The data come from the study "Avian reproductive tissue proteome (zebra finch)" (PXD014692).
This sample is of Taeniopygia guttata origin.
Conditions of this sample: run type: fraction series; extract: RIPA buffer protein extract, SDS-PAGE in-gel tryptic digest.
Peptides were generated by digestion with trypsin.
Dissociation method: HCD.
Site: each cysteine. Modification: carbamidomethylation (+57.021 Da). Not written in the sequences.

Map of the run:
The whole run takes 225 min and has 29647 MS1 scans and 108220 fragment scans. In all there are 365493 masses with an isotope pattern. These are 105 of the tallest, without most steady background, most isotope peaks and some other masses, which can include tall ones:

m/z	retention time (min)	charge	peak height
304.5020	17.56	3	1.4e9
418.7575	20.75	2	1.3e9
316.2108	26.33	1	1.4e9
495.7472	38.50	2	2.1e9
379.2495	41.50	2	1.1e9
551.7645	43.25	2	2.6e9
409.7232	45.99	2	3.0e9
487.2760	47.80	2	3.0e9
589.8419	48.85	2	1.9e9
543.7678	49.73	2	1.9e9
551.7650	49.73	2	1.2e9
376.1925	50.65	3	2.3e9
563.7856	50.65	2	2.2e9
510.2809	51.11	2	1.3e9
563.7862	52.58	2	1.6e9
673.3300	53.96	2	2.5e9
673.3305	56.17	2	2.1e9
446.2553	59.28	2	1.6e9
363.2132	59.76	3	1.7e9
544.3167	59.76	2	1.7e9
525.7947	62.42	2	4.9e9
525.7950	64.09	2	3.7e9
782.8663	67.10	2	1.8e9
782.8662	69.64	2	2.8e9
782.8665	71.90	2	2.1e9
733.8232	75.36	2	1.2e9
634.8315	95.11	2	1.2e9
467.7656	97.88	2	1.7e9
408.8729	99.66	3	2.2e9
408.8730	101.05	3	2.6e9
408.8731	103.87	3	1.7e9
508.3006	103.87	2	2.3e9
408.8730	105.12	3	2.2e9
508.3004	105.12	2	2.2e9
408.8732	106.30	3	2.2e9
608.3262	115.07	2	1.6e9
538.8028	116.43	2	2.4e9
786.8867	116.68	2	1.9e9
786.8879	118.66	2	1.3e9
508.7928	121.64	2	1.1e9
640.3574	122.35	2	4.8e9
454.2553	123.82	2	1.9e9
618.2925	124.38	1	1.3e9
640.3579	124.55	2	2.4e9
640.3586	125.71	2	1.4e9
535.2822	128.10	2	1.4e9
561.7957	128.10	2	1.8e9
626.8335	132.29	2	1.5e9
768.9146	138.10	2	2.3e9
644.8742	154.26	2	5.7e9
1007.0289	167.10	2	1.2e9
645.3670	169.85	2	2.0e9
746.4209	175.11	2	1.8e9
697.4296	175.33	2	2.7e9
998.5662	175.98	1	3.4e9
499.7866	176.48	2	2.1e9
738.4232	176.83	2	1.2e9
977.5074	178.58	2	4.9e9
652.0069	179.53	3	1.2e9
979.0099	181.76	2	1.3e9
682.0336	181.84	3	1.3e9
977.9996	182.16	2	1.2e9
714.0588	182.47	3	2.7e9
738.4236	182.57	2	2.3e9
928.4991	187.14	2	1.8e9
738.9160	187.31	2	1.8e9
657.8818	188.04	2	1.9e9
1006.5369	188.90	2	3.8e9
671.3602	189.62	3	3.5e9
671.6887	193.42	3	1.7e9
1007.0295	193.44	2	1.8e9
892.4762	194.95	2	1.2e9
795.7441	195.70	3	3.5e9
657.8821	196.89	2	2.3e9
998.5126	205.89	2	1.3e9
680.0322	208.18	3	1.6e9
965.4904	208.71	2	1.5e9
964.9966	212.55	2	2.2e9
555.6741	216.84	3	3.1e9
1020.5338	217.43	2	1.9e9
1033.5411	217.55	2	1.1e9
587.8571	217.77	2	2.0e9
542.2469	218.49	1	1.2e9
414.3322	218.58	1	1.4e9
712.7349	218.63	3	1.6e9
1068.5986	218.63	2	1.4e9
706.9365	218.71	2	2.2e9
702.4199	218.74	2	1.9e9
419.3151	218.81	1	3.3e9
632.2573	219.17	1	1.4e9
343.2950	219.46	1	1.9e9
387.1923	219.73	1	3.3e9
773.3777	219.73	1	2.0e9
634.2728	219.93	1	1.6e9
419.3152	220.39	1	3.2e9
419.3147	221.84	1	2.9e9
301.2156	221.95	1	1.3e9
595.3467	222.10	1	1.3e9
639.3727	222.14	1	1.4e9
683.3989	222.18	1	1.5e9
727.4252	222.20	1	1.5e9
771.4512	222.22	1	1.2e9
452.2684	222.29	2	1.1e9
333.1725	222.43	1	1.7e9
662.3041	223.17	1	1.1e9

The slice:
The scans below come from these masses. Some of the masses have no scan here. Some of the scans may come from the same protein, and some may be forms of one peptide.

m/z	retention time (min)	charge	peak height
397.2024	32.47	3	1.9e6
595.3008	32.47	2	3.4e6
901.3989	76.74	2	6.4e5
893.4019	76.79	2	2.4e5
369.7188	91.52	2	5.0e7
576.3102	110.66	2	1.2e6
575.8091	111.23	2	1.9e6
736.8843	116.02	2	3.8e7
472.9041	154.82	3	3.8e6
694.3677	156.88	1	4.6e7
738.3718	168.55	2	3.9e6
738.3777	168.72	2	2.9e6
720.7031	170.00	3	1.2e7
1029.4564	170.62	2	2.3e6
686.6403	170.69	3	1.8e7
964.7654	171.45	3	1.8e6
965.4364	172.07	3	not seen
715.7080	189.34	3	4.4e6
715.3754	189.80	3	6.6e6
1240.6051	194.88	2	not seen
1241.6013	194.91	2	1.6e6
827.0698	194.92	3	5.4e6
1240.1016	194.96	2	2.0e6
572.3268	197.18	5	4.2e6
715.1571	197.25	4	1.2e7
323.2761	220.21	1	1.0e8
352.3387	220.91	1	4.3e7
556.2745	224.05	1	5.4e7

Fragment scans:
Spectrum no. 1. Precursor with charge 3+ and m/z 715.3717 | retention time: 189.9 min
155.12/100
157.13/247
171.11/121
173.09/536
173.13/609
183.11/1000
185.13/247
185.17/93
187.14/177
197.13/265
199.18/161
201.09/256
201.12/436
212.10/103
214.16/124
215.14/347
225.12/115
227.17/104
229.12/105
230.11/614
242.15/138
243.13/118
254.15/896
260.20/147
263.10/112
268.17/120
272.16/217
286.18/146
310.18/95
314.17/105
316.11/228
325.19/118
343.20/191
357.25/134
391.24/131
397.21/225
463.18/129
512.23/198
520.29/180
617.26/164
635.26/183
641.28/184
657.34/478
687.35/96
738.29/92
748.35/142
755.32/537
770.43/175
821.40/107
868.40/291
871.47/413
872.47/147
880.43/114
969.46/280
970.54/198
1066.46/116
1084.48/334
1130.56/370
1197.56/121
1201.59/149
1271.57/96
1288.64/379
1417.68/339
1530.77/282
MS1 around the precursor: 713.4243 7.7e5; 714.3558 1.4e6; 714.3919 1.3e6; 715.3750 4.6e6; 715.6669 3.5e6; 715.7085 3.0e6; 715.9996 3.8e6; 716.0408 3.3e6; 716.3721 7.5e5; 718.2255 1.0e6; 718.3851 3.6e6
Peaks accounted for:
mz,ion
157.13,int(AL-CO)
173.13,a2
183.11,b2-H2O
185.13,int(AL)
187.14,int(LT-CO)
197.13,int(LT-H2O)
201.12,b2
212.10,int(TQ-H2O)
214.16,int(QL-CO)
215.14,int(LT)
225.12,int(LE-H2O)
230.11,int(TQ)
242.15,int(QL)
243.13,int(LE)
254.15,b3-H2O
260.20,y2
268.17,int(TAL-H2O)
272.16,b3
286.18,int(TAL)
325.19,int(LTQ-H2O)
343.20,int(LTQ)
391.24,y3
520.29,y4
657.34,y5
770.43,y6
821.40,y14-NH3^2+
871.47,y7
880.43,y15^2+
970.54,y8
1130.56,y9
1201.59,y10
1288.64,y11
1417.68,y12
1530.77,y13
Peptide call: VTALTQLESACVTIHEMLK
Chance of being right: 99%
Probably mixed in: TAFDEAIAELDTLNEDSYK/3 at m/z 715.67, with b2 173.09, y2 310.18, y3 397.21, y4 512.23, b6 635.26, y5 641.28, b7 748.35, y6 755.32, y7 868.40, y8 969.46, y9 1084.48, y10 1197.56

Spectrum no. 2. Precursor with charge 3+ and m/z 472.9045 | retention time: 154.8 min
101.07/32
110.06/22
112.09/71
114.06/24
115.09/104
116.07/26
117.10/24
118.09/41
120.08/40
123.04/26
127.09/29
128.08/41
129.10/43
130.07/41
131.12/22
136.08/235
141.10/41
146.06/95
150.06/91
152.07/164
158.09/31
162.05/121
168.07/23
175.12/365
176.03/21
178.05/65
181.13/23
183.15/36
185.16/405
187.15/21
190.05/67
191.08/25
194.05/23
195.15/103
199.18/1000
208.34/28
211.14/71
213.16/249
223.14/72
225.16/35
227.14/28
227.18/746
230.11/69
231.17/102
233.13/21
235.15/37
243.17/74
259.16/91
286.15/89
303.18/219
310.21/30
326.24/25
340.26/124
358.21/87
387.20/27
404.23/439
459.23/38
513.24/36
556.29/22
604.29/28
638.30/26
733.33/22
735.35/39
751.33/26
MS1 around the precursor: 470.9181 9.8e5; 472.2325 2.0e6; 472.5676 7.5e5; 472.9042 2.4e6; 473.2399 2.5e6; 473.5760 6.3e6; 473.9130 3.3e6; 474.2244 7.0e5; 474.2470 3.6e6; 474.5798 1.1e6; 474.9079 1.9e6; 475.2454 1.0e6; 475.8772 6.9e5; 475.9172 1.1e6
Peaks accounted for: none
Peptide call: not identified

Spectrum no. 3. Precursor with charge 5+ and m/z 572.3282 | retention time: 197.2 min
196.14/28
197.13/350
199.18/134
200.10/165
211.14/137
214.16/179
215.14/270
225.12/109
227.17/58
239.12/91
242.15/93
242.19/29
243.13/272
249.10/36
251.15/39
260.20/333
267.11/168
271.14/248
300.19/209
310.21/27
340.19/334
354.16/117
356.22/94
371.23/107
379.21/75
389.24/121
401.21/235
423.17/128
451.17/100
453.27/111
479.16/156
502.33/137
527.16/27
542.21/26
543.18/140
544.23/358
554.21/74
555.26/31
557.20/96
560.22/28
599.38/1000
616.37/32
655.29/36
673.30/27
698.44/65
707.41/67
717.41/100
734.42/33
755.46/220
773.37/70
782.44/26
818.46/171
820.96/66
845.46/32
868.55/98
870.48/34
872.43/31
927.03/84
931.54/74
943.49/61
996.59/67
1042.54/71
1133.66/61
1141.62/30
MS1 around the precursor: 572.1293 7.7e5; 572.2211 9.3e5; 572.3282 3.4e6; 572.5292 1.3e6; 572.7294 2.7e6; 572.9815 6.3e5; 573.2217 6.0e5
Peaks accounted for:
mz,ion
242.15,int(AVA)
242.19,y2-H2O
260.20,y2
271.14,b3
300.19,y5^2+
310.21,int(VPL)
340.19,int(PLE)
371.23,y3-H2O
379.21,int(LQH)
389.24,y3
453.27,int(PLEL)
502.33,y4
599.38,y5
698.44,y6
755.46,y7
820.96,y15^2+
868.55,y8
870.48,y16^2+
927.03,y17^2+
996.59,y9
1133.66,y10
Peptide call: AAQIELLQHLVAVAHEHQLGVPLELK at M+1
Chance of being right: 98%

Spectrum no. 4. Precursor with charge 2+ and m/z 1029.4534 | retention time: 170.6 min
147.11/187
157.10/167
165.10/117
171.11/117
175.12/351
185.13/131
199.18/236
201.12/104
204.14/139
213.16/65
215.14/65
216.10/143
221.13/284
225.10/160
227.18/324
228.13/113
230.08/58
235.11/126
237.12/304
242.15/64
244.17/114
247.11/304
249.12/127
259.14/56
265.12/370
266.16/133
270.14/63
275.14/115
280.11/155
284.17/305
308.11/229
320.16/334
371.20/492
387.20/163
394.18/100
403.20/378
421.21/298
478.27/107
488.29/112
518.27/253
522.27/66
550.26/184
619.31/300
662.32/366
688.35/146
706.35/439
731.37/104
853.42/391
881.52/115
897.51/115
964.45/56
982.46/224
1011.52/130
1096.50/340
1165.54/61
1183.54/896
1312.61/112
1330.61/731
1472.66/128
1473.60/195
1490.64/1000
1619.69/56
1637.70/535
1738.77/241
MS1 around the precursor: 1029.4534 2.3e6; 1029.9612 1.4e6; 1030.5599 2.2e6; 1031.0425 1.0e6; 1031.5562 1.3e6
Peaks accounted for:
mz,ion
147.11,y1
157.10,b2
221.13,int(TF-CO)
225.10,int(SH)
235.11,int(FS)
237.12,int(YT-CO)
247.11,int(YT-H2O)
249.12,int(TF)
265.12,int(YT)
266.16,y2-H2O
280.11,int(FC-CO)
284.17,y2
308.11,int(FC)
320.16,b3
371.20,y3
403.20,b4-H2O
421.21,b4
518.27,y4
550.26,b5-H2O
619.31,y5
706.35,y6
853.42,y7
964.45,y8-H2O
982.46,y8
1096.50,y9
1165.54,y10-H2O
1183.54,y10
1312.61,y11-H2O
1330.61,y11
1473.60,y12-NH3
1490.64,y12
1619.69,y13-H2O
1637.70,y13
1738.77,y14
Peptide call: GVYTFCFSNEFSTFSHK
Chance of being right: 99%

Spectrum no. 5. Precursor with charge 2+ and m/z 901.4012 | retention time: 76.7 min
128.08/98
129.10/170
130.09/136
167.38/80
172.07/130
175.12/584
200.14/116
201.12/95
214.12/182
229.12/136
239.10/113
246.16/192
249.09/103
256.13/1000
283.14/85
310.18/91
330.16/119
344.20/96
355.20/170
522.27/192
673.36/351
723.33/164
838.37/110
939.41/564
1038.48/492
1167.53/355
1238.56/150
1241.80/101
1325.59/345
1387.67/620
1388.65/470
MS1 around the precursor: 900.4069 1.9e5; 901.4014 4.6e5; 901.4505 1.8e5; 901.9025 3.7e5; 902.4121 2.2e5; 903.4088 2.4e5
Peaks accounted for:
mz,ion
175.12,y1
201.12,a2
229.12,b2
330.16,b3
522.27,y4
723.33,y6
838.37,y7
939.41,y8
1038.48,y9
1167.53,y10
1238.56,y11
1325.59,y12
Peptide call: IDTM[+15.9949]SAEVTDSNPYSR
Chance of being right: 99%

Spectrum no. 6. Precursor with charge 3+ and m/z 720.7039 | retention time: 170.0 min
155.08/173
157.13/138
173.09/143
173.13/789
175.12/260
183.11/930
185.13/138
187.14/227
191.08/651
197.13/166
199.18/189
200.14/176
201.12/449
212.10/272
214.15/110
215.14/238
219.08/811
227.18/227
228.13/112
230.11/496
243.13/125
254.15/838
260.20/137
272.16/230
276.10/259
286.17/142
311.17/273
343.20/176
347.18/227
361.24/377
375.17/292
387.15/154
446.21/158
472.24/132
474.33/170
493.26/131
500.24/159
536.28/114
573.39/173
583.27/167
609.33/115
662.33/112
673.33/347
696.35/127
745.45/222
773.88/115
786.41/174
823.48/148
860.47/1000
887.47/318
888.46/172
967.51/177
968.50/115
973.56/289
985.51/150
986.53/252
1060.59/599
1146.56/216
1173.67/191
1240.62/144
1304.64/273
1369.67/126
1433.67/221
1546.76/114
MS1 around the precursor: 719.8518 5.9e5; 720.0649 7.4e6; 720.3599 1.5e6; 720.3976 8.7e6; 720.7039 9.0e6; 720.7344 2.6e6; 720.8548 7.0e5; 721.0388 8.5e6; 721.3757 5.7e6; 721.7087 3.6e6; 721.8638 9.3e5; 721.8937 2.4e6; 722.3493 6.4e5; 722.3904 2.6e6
Compared with scan 1, this peptide measures about 16.00 Da heavier. Recurring here: that scan's b2, b3 and y2. Moved by the same mass: that scan's y4 to 536.28, y5 to 673.33, y6 to 786.41, y7 to 887.47, y8 to 986.53.
Peaks accounted for:
mz,ion
173.13,a2
183.11,b2-H2O
201.12,b2
254.15,b3-H2O
260.20,y2
272.16,b3
286.17,int(TAL)
343.20,int(LTQ)
472.24,int(TQLE)
536.28,y4
609.33,y5-CH4SO
673.33,y5
773.88,y13^2+
786.41,y6
887.47,y7
986.53,y8
1146.56,y9
1304.64,y11
1369.67,y12-CH4SO
1433.67,y12
1546.76,y13
Peptide call: VTALTQLESACVTIHEM[+15.9949]LK
Chance of being right: 99%

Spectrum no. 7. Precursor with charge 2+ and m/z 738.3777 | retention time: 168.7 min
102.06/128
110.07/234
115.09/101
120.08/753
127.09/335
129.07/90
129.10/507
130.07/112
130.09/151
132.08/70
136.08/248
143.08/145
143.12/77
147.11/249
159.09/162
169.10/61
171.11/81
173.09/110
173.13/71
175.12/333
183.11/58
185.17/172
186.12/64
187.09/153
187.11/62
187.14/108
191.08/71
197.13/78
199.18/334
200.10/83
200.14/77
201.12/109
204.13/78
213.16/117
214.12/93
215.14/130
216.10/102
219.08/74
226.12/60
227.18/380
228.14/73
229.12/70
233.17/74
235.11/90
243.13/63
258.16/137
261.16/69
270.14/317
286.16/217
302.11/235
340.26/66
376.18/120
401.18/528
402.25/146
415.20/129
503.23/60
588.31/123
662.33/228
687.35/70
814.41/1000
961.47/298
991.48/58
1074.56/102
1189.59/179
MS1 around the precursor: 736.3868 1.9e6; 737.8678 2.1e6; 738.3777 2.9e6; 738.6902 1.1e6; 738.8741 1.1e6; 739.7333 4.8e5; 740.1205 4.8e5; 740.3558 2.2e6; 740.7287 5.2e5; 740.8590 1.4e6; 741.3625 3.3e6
Peaks accounted for:
mz,ion
102.06,immonium E
120.08,immonium F
159.09,immonium W
175.12,y1
258.16,a2
286.16,b2
376.18,int(DLF)
401.18,b3
402.25,y3
415.20,int(WDL)
588.31,y5
814.41,y7
961.47,y8
1074.56,y9
1189.59,y10
Peptide call: VWDLFPEADQVR at M+1
Chance of being right: 90%

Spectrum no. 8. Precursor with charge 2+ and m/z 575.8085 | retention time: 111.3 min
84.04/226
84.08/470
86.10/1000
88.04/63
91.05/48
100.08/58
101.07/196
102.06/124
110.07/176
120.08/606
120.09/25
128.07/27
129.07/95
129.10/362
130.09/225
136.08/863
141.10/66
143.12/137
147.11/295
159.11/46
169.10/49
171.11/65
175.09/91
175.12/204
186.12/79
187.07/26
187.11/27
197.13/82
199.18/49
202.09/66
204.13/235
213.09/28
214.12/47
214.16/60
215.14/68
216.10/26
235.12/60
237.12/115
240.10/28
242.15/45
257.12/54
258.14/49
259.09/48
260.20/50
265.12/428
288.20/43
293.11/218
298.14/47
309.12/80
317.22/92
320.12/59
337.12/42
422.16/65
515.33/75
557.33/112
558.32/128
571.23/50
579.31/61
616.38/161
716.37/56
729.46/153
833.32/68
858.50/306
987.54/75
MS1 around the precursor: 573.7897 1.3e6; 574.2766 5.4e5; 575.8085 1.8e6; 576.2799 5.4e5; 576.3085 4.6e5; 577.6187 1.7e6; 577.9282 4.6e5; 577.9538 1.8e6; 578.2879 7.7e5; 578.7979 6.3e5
Peaks accounted for:
mz,ion
84.04,immonium E-H2O
86.10,immonium L/I
102.06,immonium E
136.08,immonium Y
175.12,y1
265.12,a2
288.20,y2
293.11,b2
422.16,b3
515.33,y4
616.38,y5
729.46,y6
858.50,y7
987.54,y8
Peptide call: YEELTNLIR
Chance of being right: 99%

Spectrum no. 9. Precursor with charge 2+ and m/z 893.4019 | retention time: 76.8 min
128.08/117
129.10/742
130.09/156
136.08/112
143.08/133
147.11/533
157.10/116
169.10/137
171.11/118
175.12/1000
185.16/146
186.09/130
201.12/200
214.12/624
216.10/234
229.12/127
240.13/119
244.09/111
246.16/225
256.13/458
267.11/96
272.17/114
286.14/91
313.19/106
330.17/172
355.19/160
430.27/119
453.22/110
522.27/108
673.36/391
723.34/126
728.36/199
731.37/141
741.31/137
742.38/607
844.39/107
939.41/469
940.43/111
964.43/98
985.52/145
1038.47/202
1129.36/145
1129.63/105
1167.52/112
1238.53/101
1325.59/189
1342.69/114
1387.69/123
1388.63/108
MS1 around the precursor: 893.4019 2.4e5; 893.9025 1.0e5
Against scan 5, the neutral mass is about 16.00 Da lighter. Shared peaks include scan 5's b3, y1, y4, y6, y8, y9, y10 and y12.
Peaks accounted for:
mz,ion
136.08,immonium Y
175.12,y1
201.12,a2
229.12,b2
330.17,b3
522.27,y4
723.34,y6
939.41,y8
1038.47,y9
1167.52,y10
1325.59,y12
Peptide call: IDTMSAEVTDSNPYSR
Chance of being right: 99%

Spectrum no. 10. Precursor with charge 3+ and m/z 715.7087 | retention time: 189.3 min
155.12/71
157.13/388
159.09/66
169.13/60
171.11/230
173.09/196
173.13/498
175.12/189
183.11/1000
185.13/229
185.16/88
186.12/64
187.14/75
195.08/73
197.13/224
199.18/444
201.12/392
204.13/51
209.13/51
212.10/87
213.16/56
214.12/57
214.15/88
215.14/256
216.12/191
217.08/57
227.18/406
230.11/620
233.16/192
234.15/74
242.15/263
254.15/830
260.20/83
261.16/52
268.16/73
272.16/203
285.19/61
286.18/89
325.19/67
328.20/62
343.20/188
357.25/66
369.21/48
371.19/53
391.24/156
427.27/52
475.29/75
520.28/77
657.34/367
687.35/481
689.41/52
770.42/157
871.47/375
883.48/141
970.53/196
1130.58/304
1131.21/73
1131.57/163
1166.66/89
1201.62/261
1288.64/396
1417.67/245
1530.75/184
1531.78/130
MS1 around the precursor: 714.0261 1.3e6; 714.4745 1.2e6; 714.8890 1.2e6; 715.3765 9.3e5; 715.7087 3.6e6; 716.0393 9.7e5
Peaks accounted for:
mz,ion
157.13,int(AL-CO)
173.09,int(TA)
173.13,a2
183.11,b2-H2O
185.13,int(AL)
187.14,int(LT-CO)
197.13,int(LT-H2O)
201.12,b2
212.10,int(TQ-H2O)
214.15,int(QL-CO)
215.14,int(LT)
217.08,int(ES)
230.11,int(TQ)
242.15,int(QL)
254.15,b3-H2O
260.20,y2
268.16,int(TAL-H2O)
272.16,b3
286.18,int(TAL)
325.19,int(LTQ-H2O)
343.20,int(LTQ)
371.19,int(QLE)
391.24,y3
520.28,y4
657.34,y5
770.42,y6
871.47,y7
970.53,y8
1130.58,y9
1201.62,y10
1288.64,y11
1417.67,y12
1530.75,y13
Peptide call: VTALTQLESACVTIHEMLK at M+1
Chance of being right: 99%

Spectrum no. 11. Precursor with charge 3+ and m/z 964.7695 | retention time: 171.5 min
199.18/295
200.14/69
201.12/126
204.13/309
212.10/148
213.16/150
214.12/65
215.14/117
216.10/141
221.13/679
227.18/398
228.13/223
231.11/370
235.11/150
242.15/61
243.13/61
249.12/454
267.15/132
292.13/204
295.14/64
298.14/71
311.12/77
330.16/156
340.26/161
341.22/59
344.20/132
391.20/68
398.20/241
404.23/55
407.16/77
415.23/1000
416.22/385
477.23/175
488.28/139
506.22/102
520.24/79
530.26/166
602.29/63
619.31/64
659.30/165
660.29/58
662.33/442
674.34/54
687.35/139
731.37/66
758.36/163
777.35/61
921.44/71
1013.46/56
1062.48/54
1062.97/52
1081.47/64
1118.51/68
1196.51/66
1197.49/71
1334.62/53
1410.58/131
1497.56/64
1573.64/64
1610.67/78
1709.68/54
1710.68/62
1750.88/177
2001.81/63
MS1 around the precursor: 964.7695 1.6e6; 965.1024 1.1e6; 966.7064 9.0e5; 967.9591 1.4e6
Peaks accounted for:
mz,ion
200.14,int(QV-CO)
201.12,int(IS)
204.13,y2
212.10,int(PN)
213.16,int(VI)
215.14,int(TL)
221.13,a2
228.13,int(QV)
231.11,b2-H2O
249.12,b2
292.13,int(YQ)
330.16,int(TLD)
341.22,int(QVI)
344.20,b3-H2O
391.20,int(YQV)
398.20,y4-NH3
407.16,int(DYQ)
415.23,y4
477.23,b4
520.24,int(LDYQ)
530.26,y5
659.30,y6
758.36,y7
921.44,y8
1062.48,y19^2+
1081.47,y9
1196.51,y10
1410.58,y12
1573.64,y13
1710.68,y14
Peptide call: FTLDYQVISGGHYDVDCYVEDPNGK at M+1
Chance of being right: 98%

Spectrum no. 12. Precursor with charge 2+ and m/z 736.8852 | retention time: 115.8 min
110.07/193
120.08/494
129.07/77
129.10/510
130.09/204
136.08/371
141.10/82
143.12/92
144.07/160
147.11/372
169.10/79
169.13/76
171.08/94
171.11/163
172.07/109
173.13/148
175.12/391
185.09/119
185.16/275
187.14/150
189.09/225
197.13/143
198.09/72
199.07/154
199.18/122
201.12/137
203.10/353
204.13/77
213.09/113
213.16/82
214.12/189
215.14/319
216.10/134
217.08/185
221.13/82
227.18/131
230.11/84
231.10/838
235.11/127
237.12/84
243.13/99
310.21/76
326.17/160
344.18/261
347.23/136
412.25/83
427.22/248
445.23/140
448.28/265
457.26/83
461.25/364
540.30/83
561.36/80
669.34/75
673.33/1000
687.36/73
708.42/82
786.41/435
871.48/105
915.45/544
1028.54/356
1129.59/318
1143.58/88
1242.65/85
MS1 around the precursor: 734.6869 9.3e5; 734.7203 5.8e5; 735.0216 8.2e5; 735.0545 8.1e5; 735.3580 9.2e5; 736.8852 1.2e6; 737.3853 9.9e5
Peaks accounted for:
mz,ion
175.12,y1
187.14,int(LT-CO)
197.13,int(LT-H2O)
203.10,a2
213.09,b2-H2O
215.14,int(LT)
231.10,b2
243.13,int(EL)
326.17,b3-H2O
344.18,b3
427.22,b4-H2O
445.23,b4
457.26,int(ELTL)
461.25,y4
540.30,b5-H2O
669.34,b6-H2O
673.33,y6
687.36,b6
786.41,y7
915.45,y8
1028.54,y9
1129.59,y10
Peptide call: TELTLELPDSAQR
Chance of being right: 99%

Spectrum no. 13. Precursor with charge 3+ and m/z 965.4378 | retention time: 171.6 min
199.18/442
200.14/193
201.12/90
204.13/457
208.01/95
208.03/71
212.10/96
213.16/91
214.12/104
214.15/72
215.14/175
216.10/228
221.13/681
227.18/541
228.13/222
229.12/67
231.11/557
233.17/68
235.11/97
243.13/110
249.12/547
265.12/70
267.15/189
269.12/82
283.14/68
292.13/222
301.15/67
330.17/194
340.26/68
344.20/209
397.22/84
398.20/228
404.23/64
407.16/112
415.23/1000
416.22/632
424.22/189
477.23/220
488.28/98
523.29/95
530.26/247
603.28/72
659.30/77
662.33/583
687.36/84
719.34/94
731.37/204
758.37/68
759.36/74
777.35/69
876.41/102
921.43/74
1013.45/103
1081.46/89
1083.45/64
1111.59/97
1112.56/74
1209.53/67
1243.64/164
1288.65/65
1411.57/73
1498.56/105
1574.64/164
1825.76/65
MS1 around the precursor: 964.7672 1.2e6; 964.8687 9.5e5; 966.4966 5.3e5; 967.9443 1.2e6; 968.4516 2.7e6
Peaks accounted for:
mz,ion
204.13,y2
221.13,a2
231.11,b2-H2O
249.12,b2
269.12,int(PNG)
301.15,y3-NH3
330.17,int(TLD)
344.20,b3-H2O
397.22,y4-H2O
398.20,y4-NH3
407.16,int(DYQ)
415.23,y4
477.23,b4
530.26,y5
659.30,y6
758.37,y7
921.43,y8
1081.46,y9
Peptide call: FTLDYQVISGGHYDVDCYVEDPNGK at M+3
Chance of being right: 90%

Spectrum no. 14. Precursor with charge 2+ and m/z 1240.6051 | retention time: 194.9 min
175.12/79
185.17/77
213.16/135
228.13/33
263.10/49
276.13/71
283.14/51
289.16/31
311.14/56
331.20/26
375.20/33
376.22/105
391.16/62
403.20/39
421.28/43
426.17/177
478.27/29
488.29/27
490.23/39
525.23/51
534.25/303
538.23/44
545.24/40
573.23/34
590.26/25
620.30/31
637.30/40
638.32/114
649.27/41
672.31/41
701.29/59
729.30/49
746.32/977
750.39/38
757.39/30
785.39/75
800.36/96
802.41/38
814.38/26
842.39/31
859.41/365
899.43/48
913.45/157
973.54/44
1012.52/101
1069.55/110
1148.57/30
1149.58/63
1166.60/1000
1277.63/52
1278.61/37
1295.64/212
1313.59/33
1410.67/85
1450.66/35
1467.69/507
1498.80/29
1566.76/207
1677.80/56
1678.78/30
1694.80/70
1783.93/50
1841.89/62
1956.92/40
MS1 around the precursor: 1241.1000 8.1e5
Peaks accounted for:
mz,ion
175.12,y1
185.17,a2
213.16,b2
228.13,int(QV)
263.10,int(FD)
276.13,int(FQ)
283.14,int(YF-CO)
289.16,y2
311.14,int(YF)
375.20,int(FQV)
376.22,b3
391.16,int(DFQ)
403.20,y3
421.28,int(PPIL)
426.17,int(YFD)
490.23,int(DFQV)
525.23,int(VYFD)
534.25,y4
538.23,int(FDFQ)
573.23,int(YFDF)
620.30,b5-H2O
638.32,b5
649.27,y5
729.30,y6-NH3
746.32,y6
757.39,a6
785.39,b6
842.39,y7-NH3
859.41,y7
913.45,b7
1012.52,b8
1149.58,y10-NH3
1166.60,y10
1277.63,y11-H2O
1278.61,y11-NH3
1295.64,y11
1410.67,b12
1450.66,y13-NH3
1467.69,y13
1566.76,y14
1677.80,y15-NH3
1841.89,y16
1956.92,y17
Peptide call: IVYFDFQVGDEPPILPDMNNR at M+1
Chance of being right: 99%

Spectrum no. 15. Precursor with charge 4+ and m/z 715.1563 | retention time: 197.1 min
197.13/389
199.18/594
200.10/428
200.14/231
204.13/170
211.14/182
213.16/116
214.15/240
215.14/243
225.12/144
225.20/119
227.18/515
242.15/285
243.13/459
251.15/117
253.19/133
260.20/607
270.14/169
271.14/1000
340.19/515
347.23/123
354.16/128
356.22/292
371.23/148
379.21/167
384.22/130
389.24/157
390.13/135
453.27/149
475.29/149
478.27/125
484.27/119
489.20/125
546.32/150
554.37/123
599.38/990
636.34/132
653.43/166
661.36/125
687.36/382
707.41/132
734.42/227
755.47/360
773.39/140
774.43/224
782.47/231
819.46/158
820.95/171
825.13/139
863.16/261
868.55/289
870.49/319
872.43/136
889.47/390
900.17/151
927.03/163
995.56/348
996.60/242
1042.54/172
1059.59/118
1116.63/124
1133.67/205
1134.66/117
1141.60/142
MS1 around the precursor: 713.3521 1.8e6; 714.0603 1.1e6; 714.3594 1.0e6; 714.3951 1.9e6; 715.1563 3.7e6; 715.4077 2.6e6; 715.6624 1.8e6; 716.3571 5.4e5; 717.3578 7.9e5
Peaks accounted for:
mz,ion
242.15,int(AVA)
260.20,y2
271.14,b3
340.19,int(PLE)
356.22,int(IEL)
371.23,y3-H2O
379.21,int(LQH)
384.22,b4
389.24,y3
453.27,int(PLEL)
484.27,int(QIEL)
599.38,y5
755.47,y7
820.95,y15^2+
825.13,y22^3+
868.55,y8
870.49,y16^2+
927.03,y17^2+
995.56,y18^2+
996.60,y9
1059.59,y19^2+
1116.63,y10-NH3
1133.67,y10
Peptide call: AAQIELLQHLVAVAHEHQLGVPLELK at M+1
Chance of being right: 95%
Lower-ranked matches: AAQIELLQ[+0.9840]HLVAVAHEHQLGVPLELK 5%
The extra dalton could be deamidation or an isotope peak.

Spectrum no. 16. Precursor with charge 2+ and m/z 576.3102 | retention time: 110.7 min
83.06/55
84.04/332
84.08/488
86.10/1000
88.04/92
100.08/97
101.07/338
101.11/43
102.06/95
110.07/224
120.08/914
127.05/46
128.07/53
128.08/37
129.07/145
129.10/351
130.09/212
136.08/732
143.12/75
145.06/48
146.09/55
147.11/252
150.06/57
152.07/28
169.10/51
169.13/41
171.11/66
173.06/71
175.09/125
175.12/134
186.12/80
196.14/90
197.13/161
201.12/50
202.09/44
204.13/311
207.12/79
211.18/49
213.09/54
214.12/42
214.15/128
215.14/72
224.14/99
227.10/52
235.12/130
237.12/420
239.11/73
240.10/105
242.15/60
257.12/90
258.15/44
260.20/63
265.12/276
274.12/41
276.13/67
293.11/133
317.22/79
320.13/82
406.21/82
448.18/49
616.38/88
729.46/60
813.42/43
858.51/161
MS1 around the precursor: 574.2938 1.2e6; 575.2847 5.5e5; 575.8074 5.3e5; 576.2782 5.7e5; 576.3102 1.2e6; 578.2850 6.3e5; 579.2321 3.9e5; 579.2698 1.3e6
Peaks accounted for:
mz,ion
84.04,immonium E-H2O
86.10,immonium L/I
102.06,immonium E
136.08,immonium Y
175.12,y1
265.12,a2
293.11,b2
616.38,y5
729.46,y6
858.51,y7
Peptide call: YEELTNLIR at M+1
Chance of being right: 65%
Lower-ranked matches: other 35%

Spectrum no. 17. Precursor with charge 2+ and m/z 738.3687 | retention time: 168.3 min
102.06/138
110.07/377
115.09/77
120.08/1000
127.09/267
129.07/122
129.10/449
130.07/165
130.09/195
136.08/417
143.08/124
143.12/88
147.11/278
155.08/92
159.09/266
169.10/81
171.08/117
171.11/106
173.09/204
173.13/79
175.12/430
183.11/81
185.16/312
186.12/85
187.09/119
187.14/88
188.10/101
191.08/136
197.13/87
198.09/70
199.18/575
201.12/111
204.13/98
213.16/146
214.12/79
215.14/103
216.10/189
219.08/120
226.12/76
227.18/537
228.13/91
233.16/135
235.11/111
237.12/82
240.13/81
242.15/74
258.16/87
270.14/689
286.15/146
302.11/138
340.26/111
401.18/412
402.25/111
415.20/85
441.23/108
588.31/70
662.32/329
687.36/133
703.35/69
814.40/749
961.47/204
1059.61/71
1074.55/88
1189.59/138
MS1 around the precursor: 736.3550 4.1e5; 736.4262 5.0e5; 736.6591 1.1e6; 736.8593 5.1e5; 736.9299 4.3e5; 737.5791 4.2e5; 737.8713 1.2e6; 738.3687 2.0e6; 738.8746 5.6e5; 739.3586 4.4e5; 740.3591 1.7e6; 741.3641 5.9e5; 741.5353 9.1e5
Peaks accounted for:
mz,ion
102.06,immonium E
120.08,immonium F
159.09,immonium W
175.12,y1
258.16,a2
286.15,b2
401.18,b3
402.25,y3
415.20,int(WDL)
588.31,y5
814.40,y7
961.47,y8
1074.55,y9
1189.59,y10
Peptide call: VWDLFPEADQVR at M+1
Chance of being right: 99%

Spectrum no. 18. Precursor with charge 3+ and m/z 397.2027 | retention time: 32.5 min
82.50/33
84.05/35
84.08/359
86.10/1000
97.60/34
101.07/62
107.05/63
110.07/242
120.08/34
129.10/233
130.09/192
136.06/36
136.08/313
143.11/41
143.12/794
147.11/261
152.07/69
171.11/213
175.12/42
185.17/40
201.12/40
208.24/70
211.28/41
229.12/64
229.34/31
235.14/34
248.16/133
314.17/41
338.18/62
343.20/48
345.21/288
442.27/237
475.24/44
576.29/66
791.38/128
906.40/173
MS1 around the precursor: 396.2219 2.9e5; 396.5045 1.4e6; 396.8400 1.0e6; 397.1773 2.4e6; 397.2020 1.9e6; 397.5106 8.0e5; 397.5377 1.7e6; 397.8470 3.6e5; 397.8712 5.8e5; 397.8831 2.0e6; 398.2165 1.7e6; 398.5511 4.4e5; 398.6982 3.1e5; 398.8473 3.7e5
Peaks accounted for:
mz,ion
84.05,immonium Q-NH3
86.10,immonium L/I
101.07,immonium Q
110.07,immonium H
136.08,immonium Y
143.12,a2
171.11,b2
175.12,y1
201.12,int(ID-CO)
229.12,int(ID)
338.18,y2
475.24,y3
576.29,y4
791.38,y6
906.40,y7
Peptide call: AVIDSQTHYR
Chance of being right: 99%

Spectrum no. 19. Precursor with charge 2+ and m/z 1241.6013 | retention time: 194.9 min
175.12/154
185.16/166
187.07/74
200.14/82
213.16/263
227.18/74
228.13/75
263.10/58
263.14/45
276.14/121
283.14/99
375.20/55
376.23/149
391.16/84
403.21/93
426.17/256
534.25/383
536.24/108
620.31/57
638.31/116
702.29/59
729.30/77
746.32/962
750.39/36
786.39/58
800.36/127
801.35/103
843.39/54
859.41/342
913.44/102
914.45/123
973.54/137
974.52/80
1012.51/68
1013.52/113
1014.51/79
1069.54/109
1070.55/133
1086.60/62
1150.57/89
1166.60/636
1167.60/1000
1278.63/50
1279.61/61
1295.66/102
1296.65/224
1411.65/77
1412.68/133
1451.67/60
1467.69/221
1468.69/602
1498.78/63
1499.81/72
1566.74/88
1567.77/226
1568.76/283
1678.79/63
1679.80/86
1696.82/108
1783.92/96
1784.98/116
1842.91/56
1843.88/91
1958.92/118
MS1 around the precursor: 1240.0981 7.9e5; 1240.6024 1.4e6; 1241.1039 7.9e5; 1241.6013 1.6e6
Peaks accounted for:
mz,ion
175.12,y1
185.16,a2
200.14,int(QV-CO)
213.16,b2
227.18,int(IL)
228.13,int(QV)
263.10,int(FD)
263.14,int(VY)
276.14,int(FQ)
375.20,int(FQV)
376.23,b3
391.16,int(DFQ)
403.21,y3
426.17,int(YFD)
534.25,y4
620.31,b5-H2O
638.31,b5
729.30,y6-NH3
746.32,y6
859.41,y7
913.44,b7
914.45,b7 iso1
1012.51,b8
1013.52,b8 iso1
1069.54,b9
1166.60,y10
1167.60,y10 iso1
1278.63,y11-NH3
1467.69,y13
1468.69,y13 iso1
1566.74,y14
Peptide call: IVYFDFQVGDEPPILPDMNNR at M+3
Chance of being right: 99%

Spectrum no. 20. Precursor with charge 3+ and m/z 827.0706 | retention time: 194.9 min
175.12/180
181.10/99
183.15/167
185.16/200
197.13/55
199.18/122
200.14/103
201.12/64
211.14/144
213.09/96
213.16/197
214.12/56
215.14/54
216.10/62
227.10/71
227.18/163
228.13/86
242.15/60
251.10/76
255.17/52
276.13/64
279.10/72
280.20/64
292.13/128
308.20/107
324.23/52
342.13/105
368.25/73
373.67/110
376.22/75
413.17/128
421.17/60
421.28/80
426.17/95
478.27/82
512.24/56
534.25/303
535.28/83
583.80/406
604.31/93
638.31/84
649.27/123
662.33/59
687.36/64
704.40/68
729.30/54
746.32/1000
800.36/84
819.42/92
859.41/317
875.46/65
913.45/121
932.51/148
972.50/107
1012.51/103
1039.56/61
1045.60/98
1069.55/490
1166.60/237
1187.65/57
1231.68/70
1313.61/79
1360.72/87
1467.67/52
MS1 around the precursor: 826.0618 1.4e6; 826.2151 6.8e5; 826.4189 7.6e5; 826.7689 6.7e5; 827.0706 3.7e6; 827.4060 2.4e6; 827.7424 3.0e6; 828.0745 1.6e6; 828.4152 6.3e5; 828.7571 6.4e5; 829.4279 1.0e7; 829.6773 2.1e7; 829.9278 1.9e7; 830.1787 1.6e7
Peaks accounted for:
mz,ion
175.12,y1
183.15,int(PI-CO)
185.16,a2
199.18,int(IL-CO)
200.14,int(QV-CO)
211.14,int(PI)
213.09,int(PD)
213.16,b2
227.10,int(EP)
227.18,int(IL)
228.13,int(QV)
276.13,int(FQ)
308.20,int(PPI)
324.23,int(PIL)
342.13,int(DEP)
373.67,y6^2+
376.22,b3
421.28,int(PPIL)
426.17,int(YFD)
534.25,y4
535.28,y9^2+
583.80,y10^2+
638.31,b5
649.27,y5
729.30,y6-NH3
746.32,y6
859.41,y7
913.45,b7
972.50,y8
1012.51,b8
1166.60,y10
1313.61,b11
Peptide call: IVYFDFQVGDEPPILPDMNNR
Chance of being right: 99%

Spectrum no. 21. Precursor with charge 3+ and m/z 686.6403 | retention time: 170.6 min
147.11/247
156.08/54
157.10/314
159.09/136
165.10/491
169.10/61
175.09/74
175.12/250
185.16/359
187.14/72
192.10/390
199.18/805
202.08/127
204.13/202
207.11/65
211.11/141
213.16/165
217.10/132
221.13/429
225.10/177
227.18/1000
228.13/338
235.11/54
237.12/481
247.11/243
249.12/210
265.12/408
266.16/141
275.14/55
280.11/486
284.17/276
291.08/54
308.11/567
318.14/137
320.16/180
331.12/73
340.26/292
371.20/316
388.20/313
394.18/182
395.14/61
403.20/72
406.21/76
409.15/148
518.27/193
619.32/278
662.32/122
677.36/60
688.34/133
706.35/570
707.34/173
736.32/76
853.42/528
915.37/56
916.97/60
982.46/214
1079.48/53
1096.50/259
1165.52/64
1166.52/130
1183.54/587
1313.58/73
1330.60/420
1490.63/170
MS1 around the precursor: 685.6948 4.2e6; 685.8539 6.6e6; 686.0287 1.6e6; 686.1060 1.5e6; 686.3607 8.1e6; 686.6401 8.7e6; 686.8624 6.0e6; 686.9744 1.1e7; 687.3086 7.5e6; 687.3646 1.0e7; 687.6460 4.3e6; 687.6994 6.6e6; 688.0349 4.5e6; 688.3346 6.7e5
Same neutral mass as scan 4, in a different charge state and at about the same time. Recurring here: that scan's y5, y6, y7, y8, y9, y10, y11 and y12.
Peaks accounted for:
mz,ion
147.11,y1
157.10,b2
266.16,y2-H2O
284.17,y2
320.16,b3
331.12,int(SNE)
371.20,y3
395.14,int(CFS)
403.20,b4-H2O
409.15,int(TFC)
518.27,y4
619.32,y5
688.34,y6-H2O
706.35,y6
853.42,y7
982.46,y8
1079.48,y9-NH3
1096.50,y9
1165.52,y10-H2O
1166.52,y10-NH3
1183.54,y10
1313.58,y11-NH3
1330.60,y11
1490.63,y12
Peptide call: GVYTFCFSNEFSTFSHK
Chance of being right: 99%

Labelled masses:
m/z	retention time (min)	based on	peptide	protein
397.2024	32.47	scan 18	AVIDSQTHYR	Transmembrane emp24 domain-containing protein 3 (A0A674GNZ0)
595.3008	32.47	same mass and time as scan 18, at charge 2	AVIDSQTHYR	Transmembrane emp24 domain-containing protein 3 (A0A674GNZ0)
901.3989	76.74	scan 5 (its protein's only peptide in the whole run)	IDTM[+15.9949]SAEVTDSNPYSR	UBA5 (rests on one peptide)
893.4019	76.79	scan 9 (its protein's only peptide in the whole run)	IDTMSAEVTDSNPYSR	UBA5 (rests on one peptide)
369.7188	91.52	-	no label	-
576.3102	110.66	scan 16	YEELTNLIR at M+1 (uncertain)	Eukaryotic translation initiation factor 3 subunit C (A0A674HFY4), if the peptide is right
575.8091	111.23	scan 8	YEELTNLIR	Eukaryotic translation initiation factor 3 subunit C (A0A674HFY4)
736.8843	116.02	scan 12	TELTLELPDSAQR	Transmembrane emp24 domain-containing protein 3 (A0A674GNZ0)
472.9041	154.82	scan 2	no label	-
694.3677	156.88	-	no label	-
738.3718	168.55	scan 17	VWDLFPEADQVR at M+1	Eukaryotic translation initiation factor 3 subunit C (A0A674HFY4)
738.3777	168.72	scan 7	VWDLFPEADQVR at M+1	Eukaryotic translation initiation factor 3 subunit C (A0A674HFY4)
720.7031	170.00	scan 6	VTALTQLESACVTIHEM[+15.9949]LK	Transmembrane emp24 domain-containing protein 3 (A0A674GNZ0)
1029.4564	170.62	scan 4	GVYTFCFSNEFSTFSHK	Transmembrane emp24 domain-containing protein 3 (A0A674GNZ0)
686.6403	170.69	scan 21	GVYTFCFSNEFSTFSHK	Transmembrane emp24 domain-containing protein 3 (A0A674GNZ0)
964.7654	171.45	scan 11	FTLDYQVISGGHYDVDCYVEDPNGK at M+1	Transmembrane emp24 domain-containing protein 3 (A0A674GNZ0)
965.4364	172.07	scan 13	FTLDYQVISGGHYDVDCYVEDPNGK at M+3	Transmembrane emp24 domain-containing protein 3 (A0A674GNZ0)
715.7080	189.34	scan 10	VTALTQLESACVTIHEMLK at M+1	Transmembrane emp24 domain-containing protein 3 (A0A674GNZ0)
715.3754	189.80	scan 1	VTALTQLESACVTIHEMLK	Transmembrane emp24 domain-containing protein 3 (A0A674GNZ0)
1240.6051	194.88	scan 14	IVYFDFQVGDEPPILPDMNNR at M+1	Transmembrane emp24 domain-containing protein 3 (A0A674GNZ0)
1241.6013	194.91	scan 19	IVYFDFQVGDEPPILPDMNNR at M+3	Transmembrane emp24 domain-containing protein 3 (A0A674GNZ0)
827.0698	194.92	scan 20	IVYFDFQVGDEPPILPDMNNR	Transmembrane emp24 domain-containing protein 3 (A0A674GNZ0)
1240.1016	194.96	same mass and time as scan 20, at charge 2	IVYFDFQVGDEPPILPDMNNR	Transmembrane emp24 domain-containing protein 3 (A0A674GNZ0)
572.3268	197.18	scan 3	AAQIELLQHLVAVAHEHQLGVPLELK at M+1	Eukaryotic translation initiation factor 3 subunit C (A0A674HFY4)
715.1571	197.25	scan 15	AAQIELLQHLVAVAHEHQLGVPLELK at M+1	Eukaryotic translation initiation factor 3 subunit C (A0A674HFY4)
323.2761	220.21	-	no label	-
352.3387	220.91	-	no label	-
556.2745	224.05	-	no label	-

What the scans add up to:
- Scans 1, 4, 6, 10, 11, 12, 13, 14, 18, 19, 20 and 21: 6 peptides of Transmembrane emp24 domain-containing protein 3 (A0A674GNZ0). These scans cover residues 22-34, 46-70 and 91-157 of its 212 residues.
- Scans 3, 7, 8, 15 and 17: 3 peptides of Eukaryotic translation initiation factor 3 subunit C (LOC121470797, A0A674HFY4). These scans cover residues 139-147, 415-440 and 862-873 of its 1009 residues. Scan 16 may belong here too.